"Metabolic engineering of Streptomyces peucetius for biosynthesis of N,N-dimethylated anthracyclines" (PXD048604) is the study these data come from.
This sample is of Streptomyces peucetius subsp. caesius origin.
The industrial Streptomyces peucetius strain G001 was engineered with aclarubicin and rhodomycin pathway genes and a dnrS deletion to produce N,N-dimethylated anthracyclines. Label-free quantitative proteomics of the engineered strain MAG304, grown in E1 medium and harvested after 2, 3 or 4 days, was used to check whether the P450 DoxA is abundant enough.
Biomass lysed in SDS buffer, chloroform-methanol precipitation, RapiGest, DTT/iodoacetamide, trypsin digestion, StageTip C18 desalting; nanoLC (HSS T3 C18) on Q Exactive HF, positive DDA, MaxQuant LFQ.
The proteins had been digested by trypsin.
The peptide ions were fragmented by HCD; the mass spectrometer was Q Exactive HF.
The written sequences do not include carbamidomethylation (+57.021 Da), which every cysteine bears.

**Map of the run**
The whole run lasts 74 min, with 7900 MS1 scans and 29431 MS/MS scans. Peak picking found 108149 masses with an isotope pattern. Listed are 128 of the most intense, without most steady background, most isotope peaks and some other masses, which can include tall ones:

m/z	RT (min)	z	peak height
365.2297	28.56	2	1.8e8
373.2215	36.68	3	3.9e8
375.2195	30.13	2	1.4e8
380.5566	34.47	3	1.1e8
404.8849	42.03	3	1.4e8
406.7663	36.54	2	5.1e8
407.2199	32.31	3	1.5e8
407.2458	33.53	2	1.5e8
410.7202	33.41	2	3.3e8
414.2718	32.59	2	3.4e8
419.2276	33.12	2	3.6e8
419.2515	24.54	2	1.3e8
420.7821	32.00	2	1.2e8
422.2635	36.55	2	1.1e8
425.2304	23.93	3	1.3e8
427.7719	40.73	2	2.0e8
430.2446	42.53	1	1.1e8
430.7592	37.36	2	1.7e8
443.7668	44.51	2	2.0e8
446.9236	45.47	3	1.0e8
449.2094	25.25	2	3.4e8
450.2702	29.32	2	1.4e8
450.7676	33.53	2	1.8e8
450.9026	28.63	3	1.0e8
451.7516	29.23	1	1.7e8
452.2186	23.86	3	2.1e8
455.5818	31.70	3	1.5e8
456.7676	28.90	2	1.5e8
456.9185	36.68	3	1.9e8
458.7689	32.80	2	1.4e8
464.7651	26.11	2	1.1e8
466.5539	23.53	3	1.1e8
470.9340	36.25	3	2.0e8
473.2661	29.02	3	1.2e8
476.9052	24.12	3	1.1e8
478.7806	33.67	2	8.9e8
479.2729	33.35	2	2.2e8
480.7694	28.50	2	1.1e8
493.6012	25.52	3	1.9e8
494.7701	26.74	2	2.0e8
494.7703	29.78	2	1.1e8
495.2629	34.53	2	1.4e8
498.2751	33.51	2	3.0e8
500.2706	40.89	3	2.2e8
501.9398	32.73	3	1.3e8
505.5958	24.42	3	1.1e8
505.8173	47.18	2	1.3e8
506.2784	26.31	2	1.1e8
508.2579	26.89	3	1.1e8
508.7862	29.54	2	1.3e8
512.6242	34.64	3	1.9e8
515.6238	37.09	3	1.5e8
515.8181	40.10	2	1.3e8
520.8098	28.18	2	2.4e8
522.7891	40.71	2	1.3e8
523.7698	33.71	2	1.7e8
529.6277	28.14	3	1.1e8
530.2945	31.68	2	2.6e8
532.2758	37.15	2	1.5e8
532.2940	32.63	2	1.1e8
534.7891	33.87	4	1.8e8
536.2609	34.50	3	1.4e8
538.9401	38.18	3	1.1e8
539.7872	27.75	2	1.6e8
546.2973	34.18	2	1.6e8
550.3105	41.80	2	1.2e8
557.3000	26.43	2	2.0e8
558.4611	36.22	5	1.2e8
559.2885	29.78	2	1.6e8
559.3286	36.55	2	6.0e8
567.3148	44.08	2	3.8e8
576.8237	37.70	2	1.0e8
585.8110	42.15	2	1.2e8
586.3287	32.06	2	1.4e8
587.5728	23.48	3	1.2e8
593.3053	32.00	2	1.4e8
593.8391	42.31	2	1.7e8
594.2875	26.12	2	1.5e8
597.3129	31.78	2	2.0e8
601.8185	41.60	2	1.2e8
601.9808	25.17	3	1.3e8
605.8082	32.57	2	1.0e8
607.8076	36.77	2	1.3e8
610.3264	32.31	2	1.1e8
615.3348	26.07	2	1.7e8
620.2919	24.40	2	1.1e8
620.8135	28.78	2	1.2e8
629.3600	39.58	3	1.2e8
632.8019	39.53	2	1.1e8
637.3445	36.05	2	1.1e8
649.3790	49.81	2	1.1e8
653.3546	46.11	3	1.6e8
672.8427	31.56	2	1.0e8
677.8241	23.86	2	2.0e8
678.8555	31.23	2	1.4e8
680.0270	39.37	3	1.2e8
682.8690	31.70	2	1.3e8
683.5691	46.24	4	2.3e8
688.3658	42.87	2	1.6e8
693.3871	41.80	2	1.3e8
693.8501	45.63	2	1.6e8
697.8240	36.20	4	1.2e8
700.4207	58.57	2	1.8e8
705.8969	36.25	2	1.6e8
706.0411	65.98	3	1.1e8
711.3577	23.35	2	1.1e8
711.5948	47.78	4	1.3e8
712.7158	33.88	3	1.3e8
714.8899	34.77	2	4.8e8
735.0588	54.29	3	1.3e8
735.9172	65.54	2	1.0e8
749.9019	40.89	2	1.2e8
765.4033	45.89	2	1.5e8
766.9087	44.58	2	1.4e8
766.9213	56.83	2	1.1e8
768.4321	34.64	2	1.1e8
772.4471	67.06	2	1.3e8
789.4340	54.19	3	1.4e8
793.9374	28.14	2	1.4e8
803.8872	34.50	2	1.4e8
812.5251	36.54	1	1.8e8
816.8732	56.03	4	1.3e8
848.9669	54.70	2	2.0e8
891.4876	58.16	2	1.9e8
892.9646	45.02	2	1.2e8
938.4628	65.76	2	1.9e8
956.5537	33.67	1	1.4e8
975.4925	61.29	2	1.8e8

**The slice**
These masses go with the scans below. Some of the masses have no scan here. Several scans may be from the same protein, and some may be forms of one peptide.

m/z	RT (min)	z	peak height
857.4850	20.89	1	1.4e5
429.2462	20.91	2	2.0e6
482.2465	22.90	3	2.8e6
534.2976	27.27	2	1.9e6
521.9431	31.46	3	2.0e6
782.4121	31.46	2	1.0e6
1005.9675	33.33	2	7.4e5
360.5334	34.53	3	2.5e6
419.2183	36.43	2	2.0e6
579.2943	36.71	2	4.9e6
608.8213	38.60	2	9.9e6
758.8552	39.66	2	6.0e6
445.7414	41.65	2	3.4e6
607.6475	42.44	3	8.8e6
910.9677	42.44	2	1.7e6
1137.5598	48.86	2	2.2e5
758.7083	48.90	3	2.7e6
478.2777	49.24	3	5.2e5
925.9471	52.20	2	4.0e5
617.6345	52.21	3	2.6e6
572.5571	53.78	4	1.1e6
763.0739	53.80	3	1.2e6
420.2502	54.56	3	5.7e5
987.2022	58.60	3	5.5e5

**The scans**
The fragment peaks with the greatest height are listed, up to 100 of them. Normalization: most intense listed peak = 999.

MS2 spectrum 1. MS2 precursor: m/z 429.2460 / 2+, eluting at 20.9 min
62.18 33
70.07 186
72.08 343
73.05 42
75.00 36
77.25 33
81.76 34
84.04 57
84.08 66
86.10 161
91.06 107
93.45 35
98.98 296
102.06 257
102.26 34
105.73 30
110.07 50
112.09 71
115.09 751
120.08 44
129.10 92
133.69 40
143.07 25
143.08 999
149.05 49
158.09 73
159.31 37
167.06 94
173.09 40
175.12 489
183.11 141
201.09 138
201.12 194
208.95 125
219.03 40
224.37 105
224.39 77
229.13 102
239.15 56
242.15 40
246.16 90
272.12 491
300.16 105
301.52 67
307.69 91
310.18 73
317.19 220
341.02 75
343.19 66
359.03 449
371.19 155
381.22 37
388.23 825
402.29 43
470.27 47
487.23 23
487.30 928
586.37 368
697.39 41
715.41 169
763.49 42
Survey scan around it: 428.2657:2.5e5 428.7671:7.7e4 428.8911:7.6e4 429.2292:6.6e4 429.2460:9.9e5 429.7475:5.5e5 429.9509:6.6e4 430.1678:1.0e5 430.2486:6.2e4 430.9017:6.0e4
Identified fragments:
ion	m/z
imm(V)	72.08
imm(E-H2O)	84.04
imm(E)	102.06
imm(R-NH3)	112.09
a(2)	115.09
b(2)	143.08
y(1)-NH3	158.09
internal-AE-CO	173.09
y(1)	175.12
internal-AE	201.09
y(2)-NH3	229.13
y(2)	246.16
b(3)	272.12
y(3)-NH3	300.16
y(3)	317.19
a(4)	343.19
b(4)	371.19
y(4)	388.23
y(5)-NH3	470.27
y(5)	487.30
y(6)	586.37
y(7)-H2O	697.39
y(7)	715.41
Possible identities: {"AAEVVAAAR": "very high, 99%"}

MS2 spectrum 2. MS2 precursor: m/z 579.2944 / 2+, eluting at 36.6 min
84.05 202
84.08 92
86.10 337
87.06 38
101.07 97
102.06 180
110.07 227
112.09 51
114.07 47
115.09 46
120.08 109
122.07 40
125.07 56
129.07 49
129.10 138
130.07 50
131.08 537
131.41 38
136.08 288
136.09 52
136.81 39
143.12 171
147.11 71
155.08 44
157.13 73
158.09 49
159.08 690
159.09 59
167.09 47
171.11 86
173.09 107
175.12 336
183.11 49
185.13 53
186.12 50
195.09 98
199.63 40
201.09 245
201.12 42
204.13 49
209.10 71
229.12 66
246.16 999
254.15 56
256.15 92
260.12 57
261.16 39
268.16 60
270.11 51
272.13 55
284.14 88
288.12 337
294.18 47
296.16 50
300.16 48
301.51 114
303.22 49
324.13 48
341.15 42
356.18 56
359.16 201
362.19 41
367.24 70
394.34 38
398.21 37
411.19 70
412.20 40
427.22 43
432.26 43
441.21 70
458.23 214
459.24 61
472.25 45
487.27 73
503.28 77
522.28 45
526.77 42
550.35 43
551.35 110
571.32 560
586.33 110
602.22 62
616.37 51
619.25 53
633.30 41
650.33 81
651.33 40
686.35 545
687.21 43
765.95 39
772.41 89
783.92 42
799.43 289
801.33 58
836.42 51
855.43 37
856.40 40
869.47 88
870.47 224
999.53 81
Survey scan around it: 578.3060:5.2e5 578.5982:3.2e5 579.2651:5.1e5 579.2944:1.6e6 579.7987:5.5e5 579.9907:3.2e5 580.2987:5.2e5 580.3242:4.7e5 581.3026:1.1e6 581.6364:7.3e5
Identified fragments:
ion	m/z
imm(E-H2O)	84.05
imm(L/I)	86.10
imm(E)	102.06
imm(R-NH3)	112.09
a(2)	131.08
internal-AL-CO	157.13
y(1)-NH3	158.09
b(2)	159.08
internal-AE-CO	173.09
y(1)	175.12
internal-AL	185.13
internal-AE	201.09
internal-LD-CO	201.12
internal-LD	229.12
y(2)	246.16
a(3)	260.12
b(3)-H2O	270.11
internal-AEA	272.13
b(3)	288.12
internal-ALD	300.16
b(4)-H2O	341.15
b(4)	359.16
y(8)-NH3^2	427.22
y(4)-NH3	441.21
y(4)	458.23
b(5)	472.25
y(10)-H2O^2	526.77
y(5)	571.32
y(6)	686.35
y(7)	799.43
y(8)	870.47
y(9)	999.53
Possible identities: {"SAEALDLPDAR": "very high, 99%"}

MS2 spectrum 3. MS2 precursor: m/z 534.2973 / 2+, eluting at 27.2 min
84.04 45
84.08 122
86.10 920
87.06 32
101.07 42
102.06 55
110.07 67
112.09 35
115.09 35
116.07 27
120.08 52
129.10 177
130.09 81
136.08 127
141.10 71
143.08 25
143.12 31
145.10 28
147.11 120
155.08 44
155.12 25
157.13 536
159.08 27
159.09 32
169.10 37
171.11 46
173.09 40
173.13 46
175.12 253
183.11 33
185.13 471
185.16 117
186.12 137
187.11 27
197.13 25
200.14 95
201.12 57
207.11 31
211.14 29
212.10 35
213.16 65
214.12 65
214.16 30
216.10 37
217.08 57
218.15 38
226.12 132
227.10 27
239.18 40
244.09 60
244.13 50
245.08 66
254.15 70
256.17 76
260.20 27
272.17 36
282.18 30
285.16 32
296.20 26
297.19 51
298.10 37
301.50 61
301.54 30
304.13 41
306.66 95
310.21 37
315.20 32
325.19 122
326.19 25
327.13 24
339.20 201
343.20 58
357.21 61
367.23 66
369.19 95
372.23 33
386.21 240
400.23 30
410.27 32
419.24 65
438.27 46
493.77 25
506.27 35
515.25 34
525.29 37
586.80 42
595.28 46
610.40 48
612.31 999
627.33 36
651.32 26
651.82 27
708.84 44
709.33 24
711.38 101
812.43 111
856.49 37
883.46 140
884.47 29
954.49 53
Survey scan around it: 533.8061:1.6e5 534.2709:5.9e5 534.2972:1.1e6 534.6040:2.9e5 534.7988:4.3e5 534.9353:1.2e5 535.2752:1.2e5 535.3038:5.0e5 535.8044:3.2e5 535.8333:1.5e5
Identified fragments:
ion	m/z
imm(E-H2O)	84.04
imm(L/I)	86.10
imm(N)	87.06
imm(E)	102.06
imm(R-NH3)	112.09
internal-AA-CO	115.09
internal-AA	143.08
internal-AT-CO	145.10
internal-AT-H2O	155.08
a(2)	157.13
internal-AT	173.09
internal-TV-CO	173.13
y(1)	175.12
internal-TV-H2O	183.11
b(2)	185.13
internal-VP	197.13
internal-TV	201.12
internal-PN	212.10
internal-AAT-H2O	226.12
internal-PE	227.10
internal-AAT	244.13
b(3)	256.17
y(5)^2	306.66
b(4)-H2O	339.20
internal-AATV	343.20
b(4)	357.21
y(3)-NH3	369.19
y(3)	386.21
b(5)-H2O	438.27
y(4)	515.25
p-H2O^2	525.29
y(5)-NH3	595.28
y(5)	612.31
y(6)	711.38
y(7)	812.43
y(8)	883.46
y(9)	954.49
Possible identities: {"IAATVPEPNR": "very high, 99%"}

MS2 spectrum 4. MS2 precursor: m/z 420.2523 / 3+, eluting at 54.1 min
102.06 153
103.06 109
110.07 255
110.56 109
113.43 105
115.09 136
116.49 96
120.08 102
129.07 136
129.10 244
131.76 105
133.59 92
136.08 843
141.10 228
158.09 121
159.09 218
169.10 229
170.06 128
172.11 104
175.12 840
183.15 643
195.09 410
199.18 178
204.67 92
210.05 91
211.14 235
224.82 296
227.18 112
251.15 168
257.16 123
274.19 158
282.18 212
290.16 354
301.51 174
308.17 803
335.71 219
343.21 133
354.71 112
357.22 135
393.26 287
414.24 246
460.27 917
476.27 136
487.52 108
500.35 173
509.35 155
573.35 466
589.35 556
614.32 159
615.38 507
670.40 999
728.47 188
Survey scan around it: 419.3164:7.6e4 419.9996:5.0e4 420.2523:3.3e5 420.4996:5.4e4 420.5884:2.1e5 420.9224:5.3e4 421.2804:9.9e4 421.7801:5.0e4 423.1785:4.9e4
Identified fragments:
ion	m/z
imm(H)	110.07
internal-PA-CO	141.10
y(1)-NH3	158.09
imm(W)	159.09
internal-PA	169.10
y(1)	175.12
internal-LP-CO	183.15
b(2)	195.09
internal-LL-CO	199.18
internal-LP	211.14
internal-LL	227.18
y(2)-NH3	257.16
y(2)	274.19
internal-LPA	282.18
b(3)-H2O	290.16
b(3)	308.17
y(5)^2	335.71
p-H2O^3	414.24
y(3)	460.27
y(4)	573.35
b(6)	589.35
y(5)	670.40
Possible identities: {"HGLLPAPIWVR": "very high, 99%"}

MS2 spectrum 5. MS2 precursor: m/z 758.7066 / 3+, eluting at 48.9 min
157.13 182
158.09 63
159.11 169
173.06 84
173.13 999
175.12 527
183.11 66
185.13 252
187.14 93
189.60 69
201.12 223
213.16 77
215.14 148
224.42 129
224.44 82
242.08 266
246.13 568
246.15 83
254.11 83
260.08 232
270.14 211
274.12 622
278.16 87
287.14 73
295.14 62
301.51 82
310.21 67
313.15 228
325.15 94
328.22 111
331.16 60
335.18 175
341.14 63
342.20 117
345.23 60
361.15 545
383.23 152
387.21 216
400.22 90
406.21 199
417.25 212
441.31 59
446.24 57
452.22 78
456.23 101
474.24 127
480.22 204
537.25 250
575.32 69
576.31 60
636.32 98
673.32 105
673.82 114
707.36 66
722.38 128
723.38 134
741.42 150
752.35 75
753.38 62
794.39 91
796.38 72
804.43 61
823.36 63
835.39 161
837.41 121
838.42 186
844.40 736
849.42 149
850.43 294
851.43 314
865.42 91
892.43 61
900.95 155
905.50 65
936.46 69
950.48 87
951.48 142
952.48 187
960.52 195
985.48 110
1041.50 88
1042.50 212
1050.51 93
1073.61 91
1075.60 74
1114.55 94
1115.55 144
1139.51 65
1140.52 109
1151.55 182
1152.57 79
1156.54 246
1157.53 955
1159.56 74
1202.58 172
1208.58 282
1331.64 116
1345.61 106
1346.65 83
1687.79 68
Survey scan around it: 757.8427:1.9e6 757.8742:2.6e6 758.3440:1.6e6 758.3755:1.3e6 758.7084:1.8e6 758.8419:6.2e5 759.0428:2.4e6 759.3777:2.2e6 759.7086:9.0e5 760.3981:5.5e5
Identified fragments:
ion	m/z
a(2)	173.13
b(2)-H2O	183.11
b(2)	201.12
y(2)	278.16
internal-TNA	287.14
y(3)	335.18
b(3)	361.15
internal-CLI	387.21
y(4)	406.21
a(4)	446.24
b(4)-H2O	456.23
b(4)	474.24
internal-PSSAH	480.22
y(5)	537.25
y(6)	636.32
y(14)^2	673.32
y(14)^2 iso1	673.82
y(7)	707.36
y(16)^2	752.35
y(8)	794.39
y(18)-H2O^2	835.39
y(18)^2	844.40
y(9)	865.42
y(19)-NH3^2	892.43
y(19)^2	900.95
y(10)	936.46
y(11)	1050.51
y(12)	1151.55
y(13)	1208.58
y(14)	1345.61
y(18)	1687.79
Possible identities: {"TVCLIPSSAHGTNAASAVMAGMK": "very high, 99%"}

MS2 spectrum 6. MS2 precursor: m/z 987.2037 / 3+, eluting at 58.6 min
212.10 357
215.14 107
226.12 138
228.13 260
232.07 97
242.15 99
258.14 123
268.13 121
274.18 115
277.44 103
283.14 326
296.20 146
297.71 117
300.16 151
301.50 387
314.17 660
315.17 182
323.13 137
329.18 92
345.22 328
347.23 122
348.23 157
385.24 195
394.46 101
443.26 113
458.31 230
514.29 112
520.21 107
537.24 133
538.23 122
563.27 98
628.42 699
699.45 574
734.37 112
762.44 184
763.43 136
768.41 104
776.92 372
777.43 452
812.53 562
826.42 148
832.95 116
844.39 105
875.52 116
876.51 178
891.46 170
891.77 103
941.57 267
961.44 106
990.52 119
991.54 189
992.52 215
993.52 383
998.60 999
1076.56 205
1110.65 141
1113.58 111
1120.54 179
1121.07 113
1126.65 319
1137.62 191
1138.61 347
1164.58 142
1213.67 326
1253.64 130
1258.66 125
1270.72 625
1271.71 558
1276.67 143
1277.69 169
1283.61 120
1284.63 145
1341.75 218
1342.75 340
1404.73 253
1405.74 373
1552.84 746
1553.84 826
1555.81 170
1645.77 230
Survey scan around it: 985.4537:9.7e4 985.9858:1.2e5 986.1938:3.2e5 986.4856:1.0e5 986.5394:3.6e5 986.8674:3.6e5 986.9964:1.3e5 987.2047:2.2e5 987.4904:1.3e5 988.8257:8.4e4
Identified fragments:
ion	m/z
internal-PN	212.10
internal-QP	226.12
internal-IQ	242.15
internal-VTG	258.14
y(2)	274.18
internal-PNA	283.14
internal-AEV	300.16
b(3)	314.17
internal-SIQ	329.18
y(3)	345.22
y(4)	458.31
b(5)	514.29
y(6)	628.42
y(7)	699.45
b(7)	734.37
y(16)-NH3^2	768.41
y(16)^2	776.92
y(8)	812.53
y(9)	941.57
y(10)	998.60
b(10)	1076.56
b(22)-H2O^2	1120.54
b(22)-NH3^2	1121.07
y(11)	1126.65
y(12)	1213.67
b(12)-H2O	1258.66
y(13)	1270.72
b(12)	1276.67
y(14)	1341.75
y(14) iso1	1342.75
b(13)	1404.73
b(13) iso1	1405.74
y(16)	1552.84
y(16) iso1	1553.84
Possible identities: {"LAEVTGYDKVSIQPNAGSQGELAGLLAVR isolated at M+3": "moderate, 80%", "LAEVTGYDKVSLQPNAGSQGELAGLLAVR isolated at M+3": "very low, 15%"}
I/L variants: identical fragment masses.

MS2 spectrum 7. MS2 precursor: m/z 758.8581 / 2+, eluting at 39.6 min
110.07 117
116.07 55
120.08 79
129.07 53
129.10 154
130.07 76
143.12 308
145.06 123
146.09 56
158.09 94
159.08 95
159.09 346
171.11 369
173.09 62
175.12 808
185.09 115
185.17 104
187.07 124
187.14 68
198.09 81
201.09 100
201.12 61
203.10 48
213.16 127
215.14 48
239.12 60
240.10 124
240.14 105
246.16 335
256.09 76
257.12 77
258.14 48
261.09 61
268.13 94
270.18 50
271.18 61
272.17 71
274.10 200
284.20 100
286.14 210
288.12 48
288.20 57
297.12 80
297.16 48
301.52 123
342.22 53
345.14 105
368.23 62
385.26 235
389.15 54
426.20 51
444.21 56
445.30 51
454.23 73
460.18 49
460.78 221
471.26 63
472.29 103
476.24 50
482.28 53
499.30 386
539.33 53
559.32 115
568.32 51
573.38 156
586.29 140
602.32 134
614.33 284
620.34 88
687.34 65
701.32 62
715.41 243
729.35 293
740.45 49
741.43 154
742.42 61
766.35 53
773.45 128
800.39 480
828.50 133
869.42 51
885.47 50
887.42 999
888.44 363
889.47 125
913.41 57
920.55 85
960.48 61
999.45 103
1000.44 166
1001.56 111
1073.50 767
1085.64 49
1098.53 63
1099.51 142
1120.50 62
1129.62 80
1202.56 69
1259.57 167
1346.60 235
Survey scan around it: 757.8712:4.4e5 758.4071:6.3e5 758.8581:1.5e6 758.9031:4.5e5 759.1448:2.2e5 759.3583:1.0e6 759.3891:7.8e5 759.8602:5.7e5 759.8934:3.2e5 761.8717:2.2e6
Identified fragments:
ion	m/z
a(2)	143.12
internal-SG	145.06
y(1)-NH3	158.09
internal-AS	159.08
imm(W)	159.09
b(2)	171.11
y(1)	175.12
internal-GE	187.07
b(3)-H2O	240.14
internal-SGE-H2O	256.09
b(3)	258.14
y(2)-NH3	271.18
internal-SGE	274.10
y(2)	288.20
b(4)-H2O	297.16
internal-ASGE	345.14
y(3)-NH3	368.23
y(3)	385.26
b(5)-H2O	426.20
b(5)	444.21
internal-SGEW	460.18
y(4)-NH3	482.28
y(4)	499.30
y(5)	614.33
y(6)	729.35
y(7)	800.39
y(8)-H2O	869.42
y(8)	887.42
y(9)	1073.50
y(10)	1202.56
y(11)	1259.57
y(12)	1346.60
Possible identities: {"VASGEWSADDNPLR": "very high, 99%"}
Apparently also in the isolation window: MEQQLDTLSPVTR, charge 2, m/z 759.38; its peaks: b(2) 261.09, b(3) 389.15, y(4) 472.29, y(5) 559.32, y(7) 773.45, y(9) 1001.56, y(10) 1129.62

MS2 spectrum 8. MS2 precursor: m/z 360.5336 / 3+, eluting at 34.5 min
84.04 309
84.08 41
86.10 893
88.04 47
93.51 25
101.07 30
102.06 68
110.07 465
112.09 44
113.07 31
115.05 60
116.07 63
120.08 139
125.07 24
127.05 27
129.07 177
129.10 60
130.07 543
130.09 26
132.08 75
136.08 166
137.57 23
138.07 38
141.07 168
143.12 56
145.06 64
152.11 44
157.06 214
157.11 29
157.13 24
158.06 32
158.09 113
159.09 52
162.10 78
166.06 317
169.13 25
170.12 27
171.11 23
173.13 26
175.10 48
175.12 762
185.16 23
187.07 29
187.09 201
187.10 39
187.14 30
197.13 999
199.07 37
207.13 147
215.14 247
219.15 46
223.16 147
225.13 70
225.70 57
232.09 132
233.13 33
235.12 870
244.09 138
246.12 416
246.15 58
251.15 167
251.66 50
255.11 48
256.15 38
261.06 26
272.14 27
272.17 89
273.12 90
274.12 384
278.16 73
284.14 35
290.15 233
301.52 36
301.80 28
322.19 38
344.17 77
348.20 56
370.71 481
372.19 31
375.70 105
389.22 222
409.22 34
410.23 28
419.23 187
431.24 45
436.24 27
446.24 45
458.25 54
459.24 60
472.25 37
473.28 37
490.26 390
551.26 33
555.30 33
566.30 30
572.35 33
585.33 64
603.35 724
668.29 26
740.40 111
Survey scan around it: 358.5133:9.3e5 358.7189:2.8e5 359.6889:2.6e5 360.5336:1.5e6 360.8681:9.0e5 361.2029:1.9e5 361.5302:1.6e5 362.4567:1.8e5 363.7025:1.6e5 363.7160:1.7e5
Identified fragments:
ion	m/z
imm(E-H2O)	84.04
imm(L/I)	86.10
imm(D)	88.04
a(1)	102.06
imm(H)	110.07
imm(R-NH3)	112.09
y(1)-H2O	157.11
y(1)-NH3	158.09
y(1)	175.12
a(2)	215.14
y(2)-NH3	273.12
y(2)	290.15
internal-LPH	348.20
y(6)^2	370.71
y(3)-NH3	372.19
y(3)	389.22
y(7)-H2O^2	410.23
y(7)^2	419.23
y(4)-H2O	472.25
y(4)	490.26
y(5)-H2O	585.33
y(5)	603.35
y(6)	740.40
Possible identities: {"ELPHLTVDR": "very high, 99%"}

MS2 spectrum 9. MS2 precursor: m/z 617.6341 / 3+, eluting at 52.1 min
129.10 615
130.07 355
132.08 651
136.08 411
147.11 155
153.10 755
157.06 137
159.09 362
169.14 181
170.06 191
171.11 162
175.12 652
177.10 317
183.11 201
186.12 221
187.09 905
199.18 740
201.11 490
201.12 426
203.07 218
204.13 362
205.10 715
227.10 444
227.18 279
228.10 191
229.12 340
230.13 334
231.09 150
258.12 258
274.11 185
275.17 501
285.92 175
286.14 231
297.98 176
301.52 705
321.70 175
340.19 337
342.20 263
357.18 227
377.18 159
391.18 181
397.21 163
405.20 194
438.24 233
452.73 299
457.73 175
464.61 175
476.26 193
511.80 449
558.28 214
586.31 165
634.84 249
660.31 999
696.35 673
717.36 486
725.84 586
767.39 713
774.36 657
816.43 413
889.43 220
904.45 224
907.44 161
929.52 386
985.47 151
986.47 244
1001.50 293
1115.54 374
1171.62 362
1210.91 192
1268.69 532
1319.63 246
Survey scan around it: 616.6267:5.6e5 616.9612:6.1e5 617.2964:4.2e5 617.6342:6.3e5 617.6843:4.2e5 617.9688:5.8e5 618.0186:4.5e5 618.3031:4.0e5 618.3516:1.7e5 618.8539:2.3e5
Identified fragments:
ion	m/z
imm(Y)	136.08
y(1)	175.12
a(2)	177.10
b(2)-H2O	187.09
b(2)	205.10
y(8)^2	452.73
y(4)	476.26
y(11)^2	558.28
y(13)^2	660.31
y(6)	696.35
y(14)^2	725.84
y(7)	767.39
y(15)^2	774.36
y(8)	904.45
y(9)	1001.50
y(11)	1115.54
y(13)	1319.63
Possible identities: {"FGVPMGFGGPHAGYMAVR": "very high, 99%"}

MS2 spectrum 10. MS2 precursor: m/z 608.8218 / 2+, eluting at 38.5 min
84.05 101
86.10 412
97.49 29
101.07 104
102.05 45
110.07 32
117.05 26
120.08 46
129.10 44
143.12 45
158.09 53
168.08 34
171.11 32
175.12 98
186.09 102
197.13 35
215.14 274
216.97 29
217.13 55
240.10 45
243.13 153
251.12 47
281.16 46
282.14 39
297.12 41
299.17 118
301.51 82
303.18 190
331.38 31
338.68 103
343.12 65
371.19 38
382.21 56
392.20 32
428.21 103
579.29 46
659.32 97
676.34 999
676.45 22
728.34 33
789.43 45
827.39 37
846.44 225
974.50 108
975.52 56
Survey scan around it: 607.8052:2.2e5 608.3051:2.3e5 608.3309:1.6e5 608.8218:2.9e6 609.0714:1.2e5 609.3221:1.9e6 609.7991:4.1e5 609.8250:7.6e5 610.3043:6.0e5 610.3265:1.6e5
Identified fragments:
ion	m/z
imm(E-H2O)	84.05
imm(L/I)	86.10
imm(Q)	101.07
imm(E)	102.05
imm(F)	120.08
internal-GI-CO	143.12
y(1)-NH3	158.09
internal-GI	171.11
y(1)	175.12
internal-QG	186.09
a(2)	215.14
b(2)	243.13
internal-QGI	299.17
y(2)	303.18
y(5)^2	338.68
b(3)	371.19
b(4)	428.21
y(4)	579.29
y(5)-NH3	659.32
y(5)	676.34
y(6)	789.43
y(7)	846.44
y(8)	974.50
Possible identities: {"LEQGIPFEQR": "very high, 99%"}

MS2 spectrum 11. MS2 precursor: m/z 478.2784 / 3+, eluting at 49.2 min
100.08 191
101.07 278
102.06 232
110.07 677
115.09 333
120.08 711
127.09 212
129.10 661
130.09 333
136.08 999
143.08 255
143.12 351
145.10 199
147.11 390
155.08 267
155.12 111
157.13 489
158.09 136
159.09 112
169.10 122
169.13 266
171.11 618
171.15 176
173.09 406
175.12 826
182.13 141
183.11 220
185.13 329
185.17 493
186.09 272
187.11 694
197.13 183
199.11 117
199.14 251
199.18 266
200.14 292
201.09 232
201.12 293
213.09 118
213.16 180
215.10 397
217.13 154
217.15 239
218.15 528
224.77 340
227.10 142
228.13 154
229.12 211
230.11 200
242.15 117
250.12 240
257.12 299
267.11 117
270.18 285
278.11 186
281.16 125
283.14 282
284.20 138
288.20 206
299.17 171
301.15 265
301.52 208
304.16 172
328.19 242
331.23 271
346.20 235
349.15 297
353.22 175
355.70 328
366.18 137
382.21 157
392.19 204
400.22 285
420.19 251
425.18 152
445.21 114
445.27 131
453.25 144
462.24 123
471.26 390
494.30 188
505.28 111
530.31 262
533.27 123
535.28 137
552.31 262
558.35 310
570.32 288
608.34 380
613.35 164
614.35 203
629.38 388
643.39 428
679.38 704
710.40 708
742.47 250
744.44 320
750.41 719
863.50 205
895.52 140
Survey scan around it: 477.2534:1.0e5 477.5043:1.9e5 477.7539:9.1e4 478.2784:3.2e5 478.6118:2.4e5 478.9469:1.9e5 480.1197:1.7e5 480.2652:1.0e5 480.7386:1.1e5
Identified fragments:
ion	m/z
imm(Q)	101.07
y(1)-H2O	129.10
y(1)-NH3	130.09
imm(Y)	136.08
a(2)	145.10
y(1)	147.11
b(2)-H2O	155.08
b(2)	173.09
y(2)-H2O	200.14
y(2)-NH3	201.12
y(2)	218.15
internal-AAN	257.12
internal-VAV	270.18
b(3)-H2O	283.14
internal-AVL	284.20
internal-QVA	299.17
b(3)	301.15
y(3)	331.23
internal-ANY	349.15
b(4)-H2O	382.21
b(4)	400.22
internal-AANY	420.19
b(5)-H2O	453.25
internal-ANYI	462.24
b(5)	471.26
y(4)	494.30
b(6)-H2O	552.31
b(6)	570.32
y(5)	608.34
y(6)	679.38
y(7)	750.41
y(8)	863.50
Possible identities: {"ATQVAVLAANYIAK": "very high, 99%"}

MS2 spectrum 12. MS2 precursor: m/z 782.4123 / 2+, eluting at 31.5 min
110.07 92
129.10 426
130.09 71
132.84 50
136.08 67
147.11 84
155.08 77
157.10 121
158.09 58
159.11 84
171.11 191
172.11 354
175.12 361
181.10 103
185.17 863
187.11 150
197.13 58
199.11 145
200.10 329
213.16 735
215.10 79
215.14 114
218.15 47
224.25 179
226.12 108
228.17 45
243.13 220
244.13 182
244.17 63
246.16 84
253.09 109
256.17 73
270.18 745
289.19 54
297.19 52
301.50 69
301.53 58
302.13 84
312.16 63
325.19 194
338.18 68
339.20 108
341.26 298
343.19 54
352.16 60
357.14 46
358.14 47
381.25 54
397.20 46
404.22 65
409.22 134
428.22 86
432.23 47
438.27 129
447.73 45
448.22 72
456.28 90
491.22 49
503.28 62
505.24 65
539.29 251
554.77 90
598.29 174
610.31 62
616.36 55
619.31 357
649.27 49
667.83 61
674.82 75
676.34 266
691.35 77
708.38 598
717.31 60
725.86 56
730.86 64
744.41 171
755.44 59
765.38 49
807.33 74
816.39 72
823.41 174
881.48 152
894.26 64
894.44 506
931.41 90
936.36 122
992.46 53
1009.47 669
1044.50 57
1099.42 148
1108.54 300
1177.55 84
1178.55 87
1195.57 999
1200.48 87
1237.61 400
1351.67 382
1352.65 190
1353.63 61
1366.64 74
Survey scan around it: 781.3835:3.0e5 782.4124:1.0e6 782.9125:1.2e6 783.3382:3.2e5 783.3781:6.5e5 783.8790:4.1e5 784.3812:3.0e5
Identified fragments:
ion	m/z
internal-VG-CO	129.10
imm(Y)	136.08
internal-VG	157.10
y(1)-NH3	158.09
internal-VS-CO	159.11
y(1)	175.12
a(2)	185.17
internal-VS	187.11
b(2)	213.16
internal-VD	215.10
internal-GVS-H2O	226.12
internal-GVS	244.13
internal-VGV	256.17
b(3)	270.18
internal-SVD	302.13
y(2)	338.18
internal-ADGN	358.14
y(3)	409.22
b(5)-H2O	438.27
y(8)^2	447.73
b(5)	456.28
y(9)^2	505.24
y(10)^2	554.77
y(11)^2	598.29
y(13)^2	676.34
y(6)-NH3	691.35
y(6)	708.38
y(14)^2	725.86
y(7)	823.41
y(8)	894.44
y(9)	1009.47
y(10)	1108.54
y(11)-NH3	1178.55
y(11)	1195.57
y(13)	1351.67
Possible identities: {"LVGVSVDADGNKAYR": "very high, 99%"}

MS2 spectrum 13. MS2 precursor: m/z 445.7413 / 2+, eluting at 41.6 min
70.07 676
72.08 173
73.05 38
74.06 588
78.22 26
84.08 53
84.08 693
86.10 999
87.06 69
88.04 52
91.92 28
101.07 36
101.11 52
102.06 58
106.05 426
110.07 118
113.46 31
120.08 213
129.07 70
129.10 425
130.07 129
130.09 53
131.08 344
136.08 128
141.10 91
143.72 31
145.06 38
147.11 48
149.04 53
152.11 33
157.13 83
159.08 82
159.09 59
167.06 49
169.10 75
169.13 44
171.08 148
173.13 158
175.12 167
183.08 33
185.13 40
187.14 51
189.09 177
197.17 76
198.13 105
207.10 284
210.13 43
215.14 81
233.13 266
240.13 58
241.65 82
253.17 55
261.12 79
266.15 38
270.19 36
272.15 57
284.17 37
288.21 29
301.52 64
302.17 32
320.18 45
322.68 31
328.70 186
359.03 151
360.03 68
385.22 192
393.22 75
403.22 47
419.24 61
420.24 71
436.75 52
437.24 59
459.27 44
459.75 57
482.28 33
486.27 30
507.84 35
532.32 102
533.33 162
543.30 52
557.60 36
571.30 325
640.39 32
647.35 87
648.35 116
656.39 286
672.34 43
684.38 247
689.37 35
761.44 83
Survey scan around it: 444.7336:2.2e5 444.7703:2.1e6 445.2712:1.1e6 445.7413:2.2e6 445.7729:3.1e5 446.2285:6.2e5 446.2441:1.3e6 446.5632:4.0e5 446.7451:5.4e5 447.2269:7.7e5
Identified fragments:
ion	m/z
imm(T)	74.06
imm(L/I)	86.10
y(1)-H2O	88.04
y(1)	106.05
imm(W)	159.09
y(2)-H2O	189.09
y(2)	207.10
b(2)-NH3	253.17
b(2)	270.19
y(3)-H2O	302.17
y(3)	320.18
b(3)	385.22
b(6)^2	393.22
a(4)	543.30
b(4)	571.30
a(5)	656.39
b(5)	684.38
Possible identities: {"LRDWLTS": "very high, 98%"}

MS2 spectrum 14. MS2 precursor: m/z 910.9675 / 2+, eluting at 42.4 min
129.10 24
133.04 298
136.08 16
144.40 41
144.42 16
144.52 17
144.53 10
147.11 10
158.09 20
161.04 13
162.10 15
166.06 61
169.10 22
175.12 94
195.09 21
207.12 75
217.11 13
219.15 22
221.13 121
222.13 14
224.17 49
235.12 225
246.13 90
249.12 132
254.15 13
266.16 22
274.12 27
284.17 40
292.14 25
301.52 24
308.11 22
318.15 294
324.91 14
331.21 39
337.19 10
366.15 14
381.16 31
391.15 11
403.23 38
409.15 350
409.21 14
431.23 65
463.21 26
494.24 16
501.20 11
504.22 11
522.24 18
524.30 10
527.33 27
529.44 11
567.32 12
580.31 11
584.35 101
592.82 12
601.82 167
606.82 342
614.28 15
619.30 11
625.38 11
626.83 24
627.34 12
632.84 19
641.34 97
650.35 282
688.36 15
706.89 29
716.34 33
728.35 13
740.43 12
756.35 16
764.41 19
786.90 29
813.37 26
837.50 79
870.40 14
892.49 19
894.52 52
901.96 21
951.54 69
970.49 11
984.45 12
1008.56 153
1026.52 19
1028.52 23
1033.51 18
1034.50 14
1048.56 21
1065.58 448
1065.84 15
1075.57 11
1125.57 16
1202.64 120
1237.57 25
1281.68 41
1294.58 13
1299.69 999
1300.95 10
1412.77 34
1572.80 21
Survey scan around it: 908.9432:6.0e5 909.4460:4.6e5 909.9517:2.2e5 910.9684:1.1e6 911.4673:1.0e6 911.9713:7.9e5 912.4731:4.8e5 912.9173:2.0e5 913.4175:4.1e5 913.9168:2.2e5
Identified fragments:
ion	m/z
imm(C(cam))	133.04
y(1)-NH3	158.09
y(1)	175.12
internal-HG	195.09
internal-PH-CO	207.12
a(2)	221.13
a(2) iso1	222.13
internal-PH	235.12
internal-CI-CO	246.13
b(2)	249.12
internal-PGV	254.15
internal-CI	274.12
internal-PHG	292.14
internal-FC	308.11
y(3)	331.21
a(3)	381.16
b(3)-H2O	391.15
b(3)	409.15
a(4)	494.24
b(4)-H2O	504.22
b(4)	522.24
y(5)	527.33
y(6)-NH3	567.32
y(6)	584.35
y(14)^2	601.82
b(5)	619.30
y(15)^2	650.35
y(16)^2	706.89
a(6)	728.35
y(8)	740.43
b(6)	756.35
y(17)^2	786.90
b(7)	813.37
y(9)	837.50
b(8)	870.40
y(10)	894.52
p-H2O^2	901.96
y(11)	951.54
b(10)	984.45
y(12)	1008.56
y(13)-NH3	1048.56
y(13)	1065.58
y(14)	1202.64
b(13)	1237.57
y(15)	1299.69
y(16)	1412.77
y(17)	1572.80
Possible identities: {"TFCIPHGGGGPGVGPVGVR": "very high, 99%"}

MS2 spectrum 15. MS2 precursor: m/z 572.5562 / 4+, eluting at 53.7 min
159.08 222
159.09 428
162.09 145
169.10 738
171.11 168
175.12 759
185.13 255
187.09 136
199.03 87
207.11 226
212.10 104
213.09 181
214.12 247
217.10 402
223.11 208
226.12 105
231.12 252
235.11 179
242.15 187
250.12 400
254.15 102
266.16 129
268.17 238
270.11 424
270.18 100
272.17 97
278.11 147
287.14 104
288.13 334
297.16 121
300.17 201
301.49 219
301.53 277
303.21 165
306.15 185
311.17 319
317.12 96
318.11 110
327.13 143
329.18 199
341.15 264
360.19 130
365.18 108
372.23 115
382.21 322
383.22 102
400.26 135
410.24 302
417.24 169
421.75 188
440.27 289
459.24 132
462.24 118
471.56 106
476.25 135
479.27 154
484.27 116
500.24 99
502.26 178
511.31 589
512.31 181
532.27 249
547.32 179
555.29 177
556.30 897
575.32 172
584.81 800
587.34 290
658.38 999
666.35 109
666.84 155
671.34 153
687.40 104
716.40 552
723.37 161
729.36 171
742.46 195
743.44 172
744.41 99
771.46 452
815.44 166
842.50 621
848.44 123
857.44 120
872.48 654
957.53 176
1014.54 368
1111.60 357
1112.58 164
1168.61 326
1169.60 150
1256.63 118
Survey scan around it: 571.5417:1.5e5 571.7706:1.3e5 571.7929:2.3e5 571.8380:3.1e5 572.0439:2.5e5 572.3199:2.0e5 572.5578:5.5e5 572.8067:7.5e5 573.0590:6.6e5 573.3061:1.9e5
Identified fragments:
ion	m/z
internal-SA	159.08
internal-PA	169.10
internal-LG	171.11
y(1)	175.12
internal-AL	185.13
a(2)	207.11
internal-GPG	212.10
internal-VN	214.12
b(2)-H2O	217.10
b(2)	235.11
internal-ALG	242.15
internal-NY-CO	250.12
internal-GVP	254.15
internal-HK	266.16
internal-VPA	268.17
internal-PGD	270.11
internal-NY	278.11
b(3)-H2O	288.13
y(2)	303.21
b(3)	306.15
internal-GPGD	327.13
internal-SALG	329.18
internal-PGDA	341.15
internal-PAVN	382.21
y(7)^2	421.75
y(3)	440.27
b(5)	476.25
y(8)^2	479.27
internal-FAHK	484.27
y(4)	511.31
a(6)	547.32
y(10)^2	556.30
b(6)	575.32
y(11)^2	584.81
y(5)	658.38
y(12)^2	666.35
y(12)^2 iso1	666.84
y(13)^2	723.37
y(6)	771.46
y(7)	842.50
y(8)	957.53
y(9)	1014.54
y(10)	1111.60
y(11)	1168.61
b(13)-NH3	1256.63
Possible identities: {"FSALGVPAVNYGPGDALFAHKR": "very high, 99%"}

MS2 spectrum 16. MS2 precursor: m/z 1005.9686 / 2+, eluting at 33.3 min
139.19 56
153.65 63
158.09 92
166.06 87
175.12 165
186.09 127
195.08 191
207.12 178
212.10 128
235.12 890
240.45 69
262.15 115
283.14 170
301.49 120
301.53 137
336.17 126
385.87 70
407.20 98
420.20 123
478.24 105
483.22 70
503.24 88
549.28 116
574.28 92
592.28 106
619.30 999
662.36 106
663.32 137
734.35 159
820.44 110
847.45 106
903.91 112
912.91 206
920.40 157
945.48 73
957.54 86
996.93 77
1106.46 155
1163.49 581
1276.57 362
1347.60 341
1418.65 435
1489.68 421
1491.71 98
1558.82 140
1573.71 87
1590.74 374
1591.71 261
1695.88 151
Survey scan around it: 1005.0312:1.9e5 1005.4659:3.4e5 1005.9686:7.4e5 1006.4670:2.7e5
Identified fragments:
ion	m/z
a(2)	158.09
y(1)	175.12
b(2)	186.09
internal-PH-CO	207.12
internal-PH	235.12
y(2)	262.15
b(3)	283.14
internal-PHT	336.17
y(3)-H2O	407.20
b(4)	420.20
internal-PHTAA	478.24
b(5)-H2O	503.24
internal-PHTAAA	549.28
b(6)-H2O	574.28
b(6)	592.28
y(5)	619.30
b(7)	663.32
b(8)	734.35
b(9)	847.45
y(17)-H2O^2	903.91
y(17)^2	912.91
y(7)	920.40
p-NH3^2	996.93
y(9)	1106.46
y(10)	1163.49
y(11)	1276.57
y(12)	1347.60
y(13)	1418.65
y(14)	1489.68
y(15)-NH3	1573.71
y(15)	1590.74
Possible identities: {"NAPHTAAALGGEWDHGYSR isolated at M+1": "very high, 99%"}

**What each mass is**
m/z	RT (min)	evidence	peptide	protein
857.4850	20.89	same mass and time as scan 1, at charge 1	AAEVVAAAR	gcvP
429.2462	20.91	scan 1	AAEVVAAAR	gcvP
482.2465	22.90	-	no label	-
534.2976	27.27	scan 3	IAATVPEPNR	dapE
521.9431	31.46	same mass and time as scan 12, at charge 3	LVGVSVDADGNKAYR	gcvP
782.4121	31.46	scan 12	LVGVSVDADGNKAYR	gcvP
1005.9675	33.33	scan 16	NAPHTAAALGGEWDHGYSR isolated at M+1	gcvP
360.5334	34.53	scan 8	ELPHLTVDR	dapE
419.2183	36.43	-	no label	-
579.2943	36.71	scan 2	SAEALDLPDAR	gcvP
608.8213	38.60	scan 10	LEQGIPFEQR	gcvP
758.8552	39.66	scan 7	VASGEWSADDNPLR	gcvP
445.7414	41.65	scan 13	LRDWLTS	dapE
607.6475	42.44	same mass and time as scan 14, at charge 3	TFCIPHGGGGPGVGPVGVR	gcvP
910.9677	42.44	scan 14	TFCIPHGGGGPGVGPVGVR	gcvP
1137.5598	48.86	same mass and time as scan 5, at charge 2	TVCLIPSSAHGTNAASAVMAGMK	gcvP
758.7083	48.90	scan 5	TVCLIPSSAHGTNAASAVMAGMK	gcvP
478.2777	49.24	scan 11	ATQVAVLAANYIAK	gcvP
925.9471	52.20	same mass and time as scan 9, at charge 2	FGVPMGFGGPHAGYMAVR	gcvP
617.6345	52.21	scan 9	FGVPMGFGGPHAGYMAVR	gcvP
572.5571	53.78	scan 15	FSALGVPAVNYGPGDALFAHKR	dapE
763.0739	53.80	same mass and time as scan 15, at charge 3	FSALGVPAVNYGPGDALFAHKR	dapE
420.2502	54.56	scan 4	HGLLPAPIWVR	-
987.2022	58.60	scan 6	LAEVTGYDKVSIQPNAGSQGELAGLLAVR isolated at M+3 (I or L uncertain)	gcvP

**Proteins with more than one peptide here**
- Scans 1, 2, 5, 6, 7, 9, 10, 11, 12, 14 and 16: 11 peptides of Glycine dehydrogenase (decarboxylating) (gcvP, A0ABY6I1X6). These scans cover residues 11-20, 55-65, 279-296, 307-321, 405-413, 557-585, 597-619, 710-728, 782-795 and 886-918 of its 961 residues.
- Scans 3, 8, 13 and 15: 4 peptides of Succinyl-diaminopimelate desuccinylase (dapE, A0ABY6IBW5). These scans cover residues 42-50, 110-119, 316-337 and 353-359 of its 359 residues.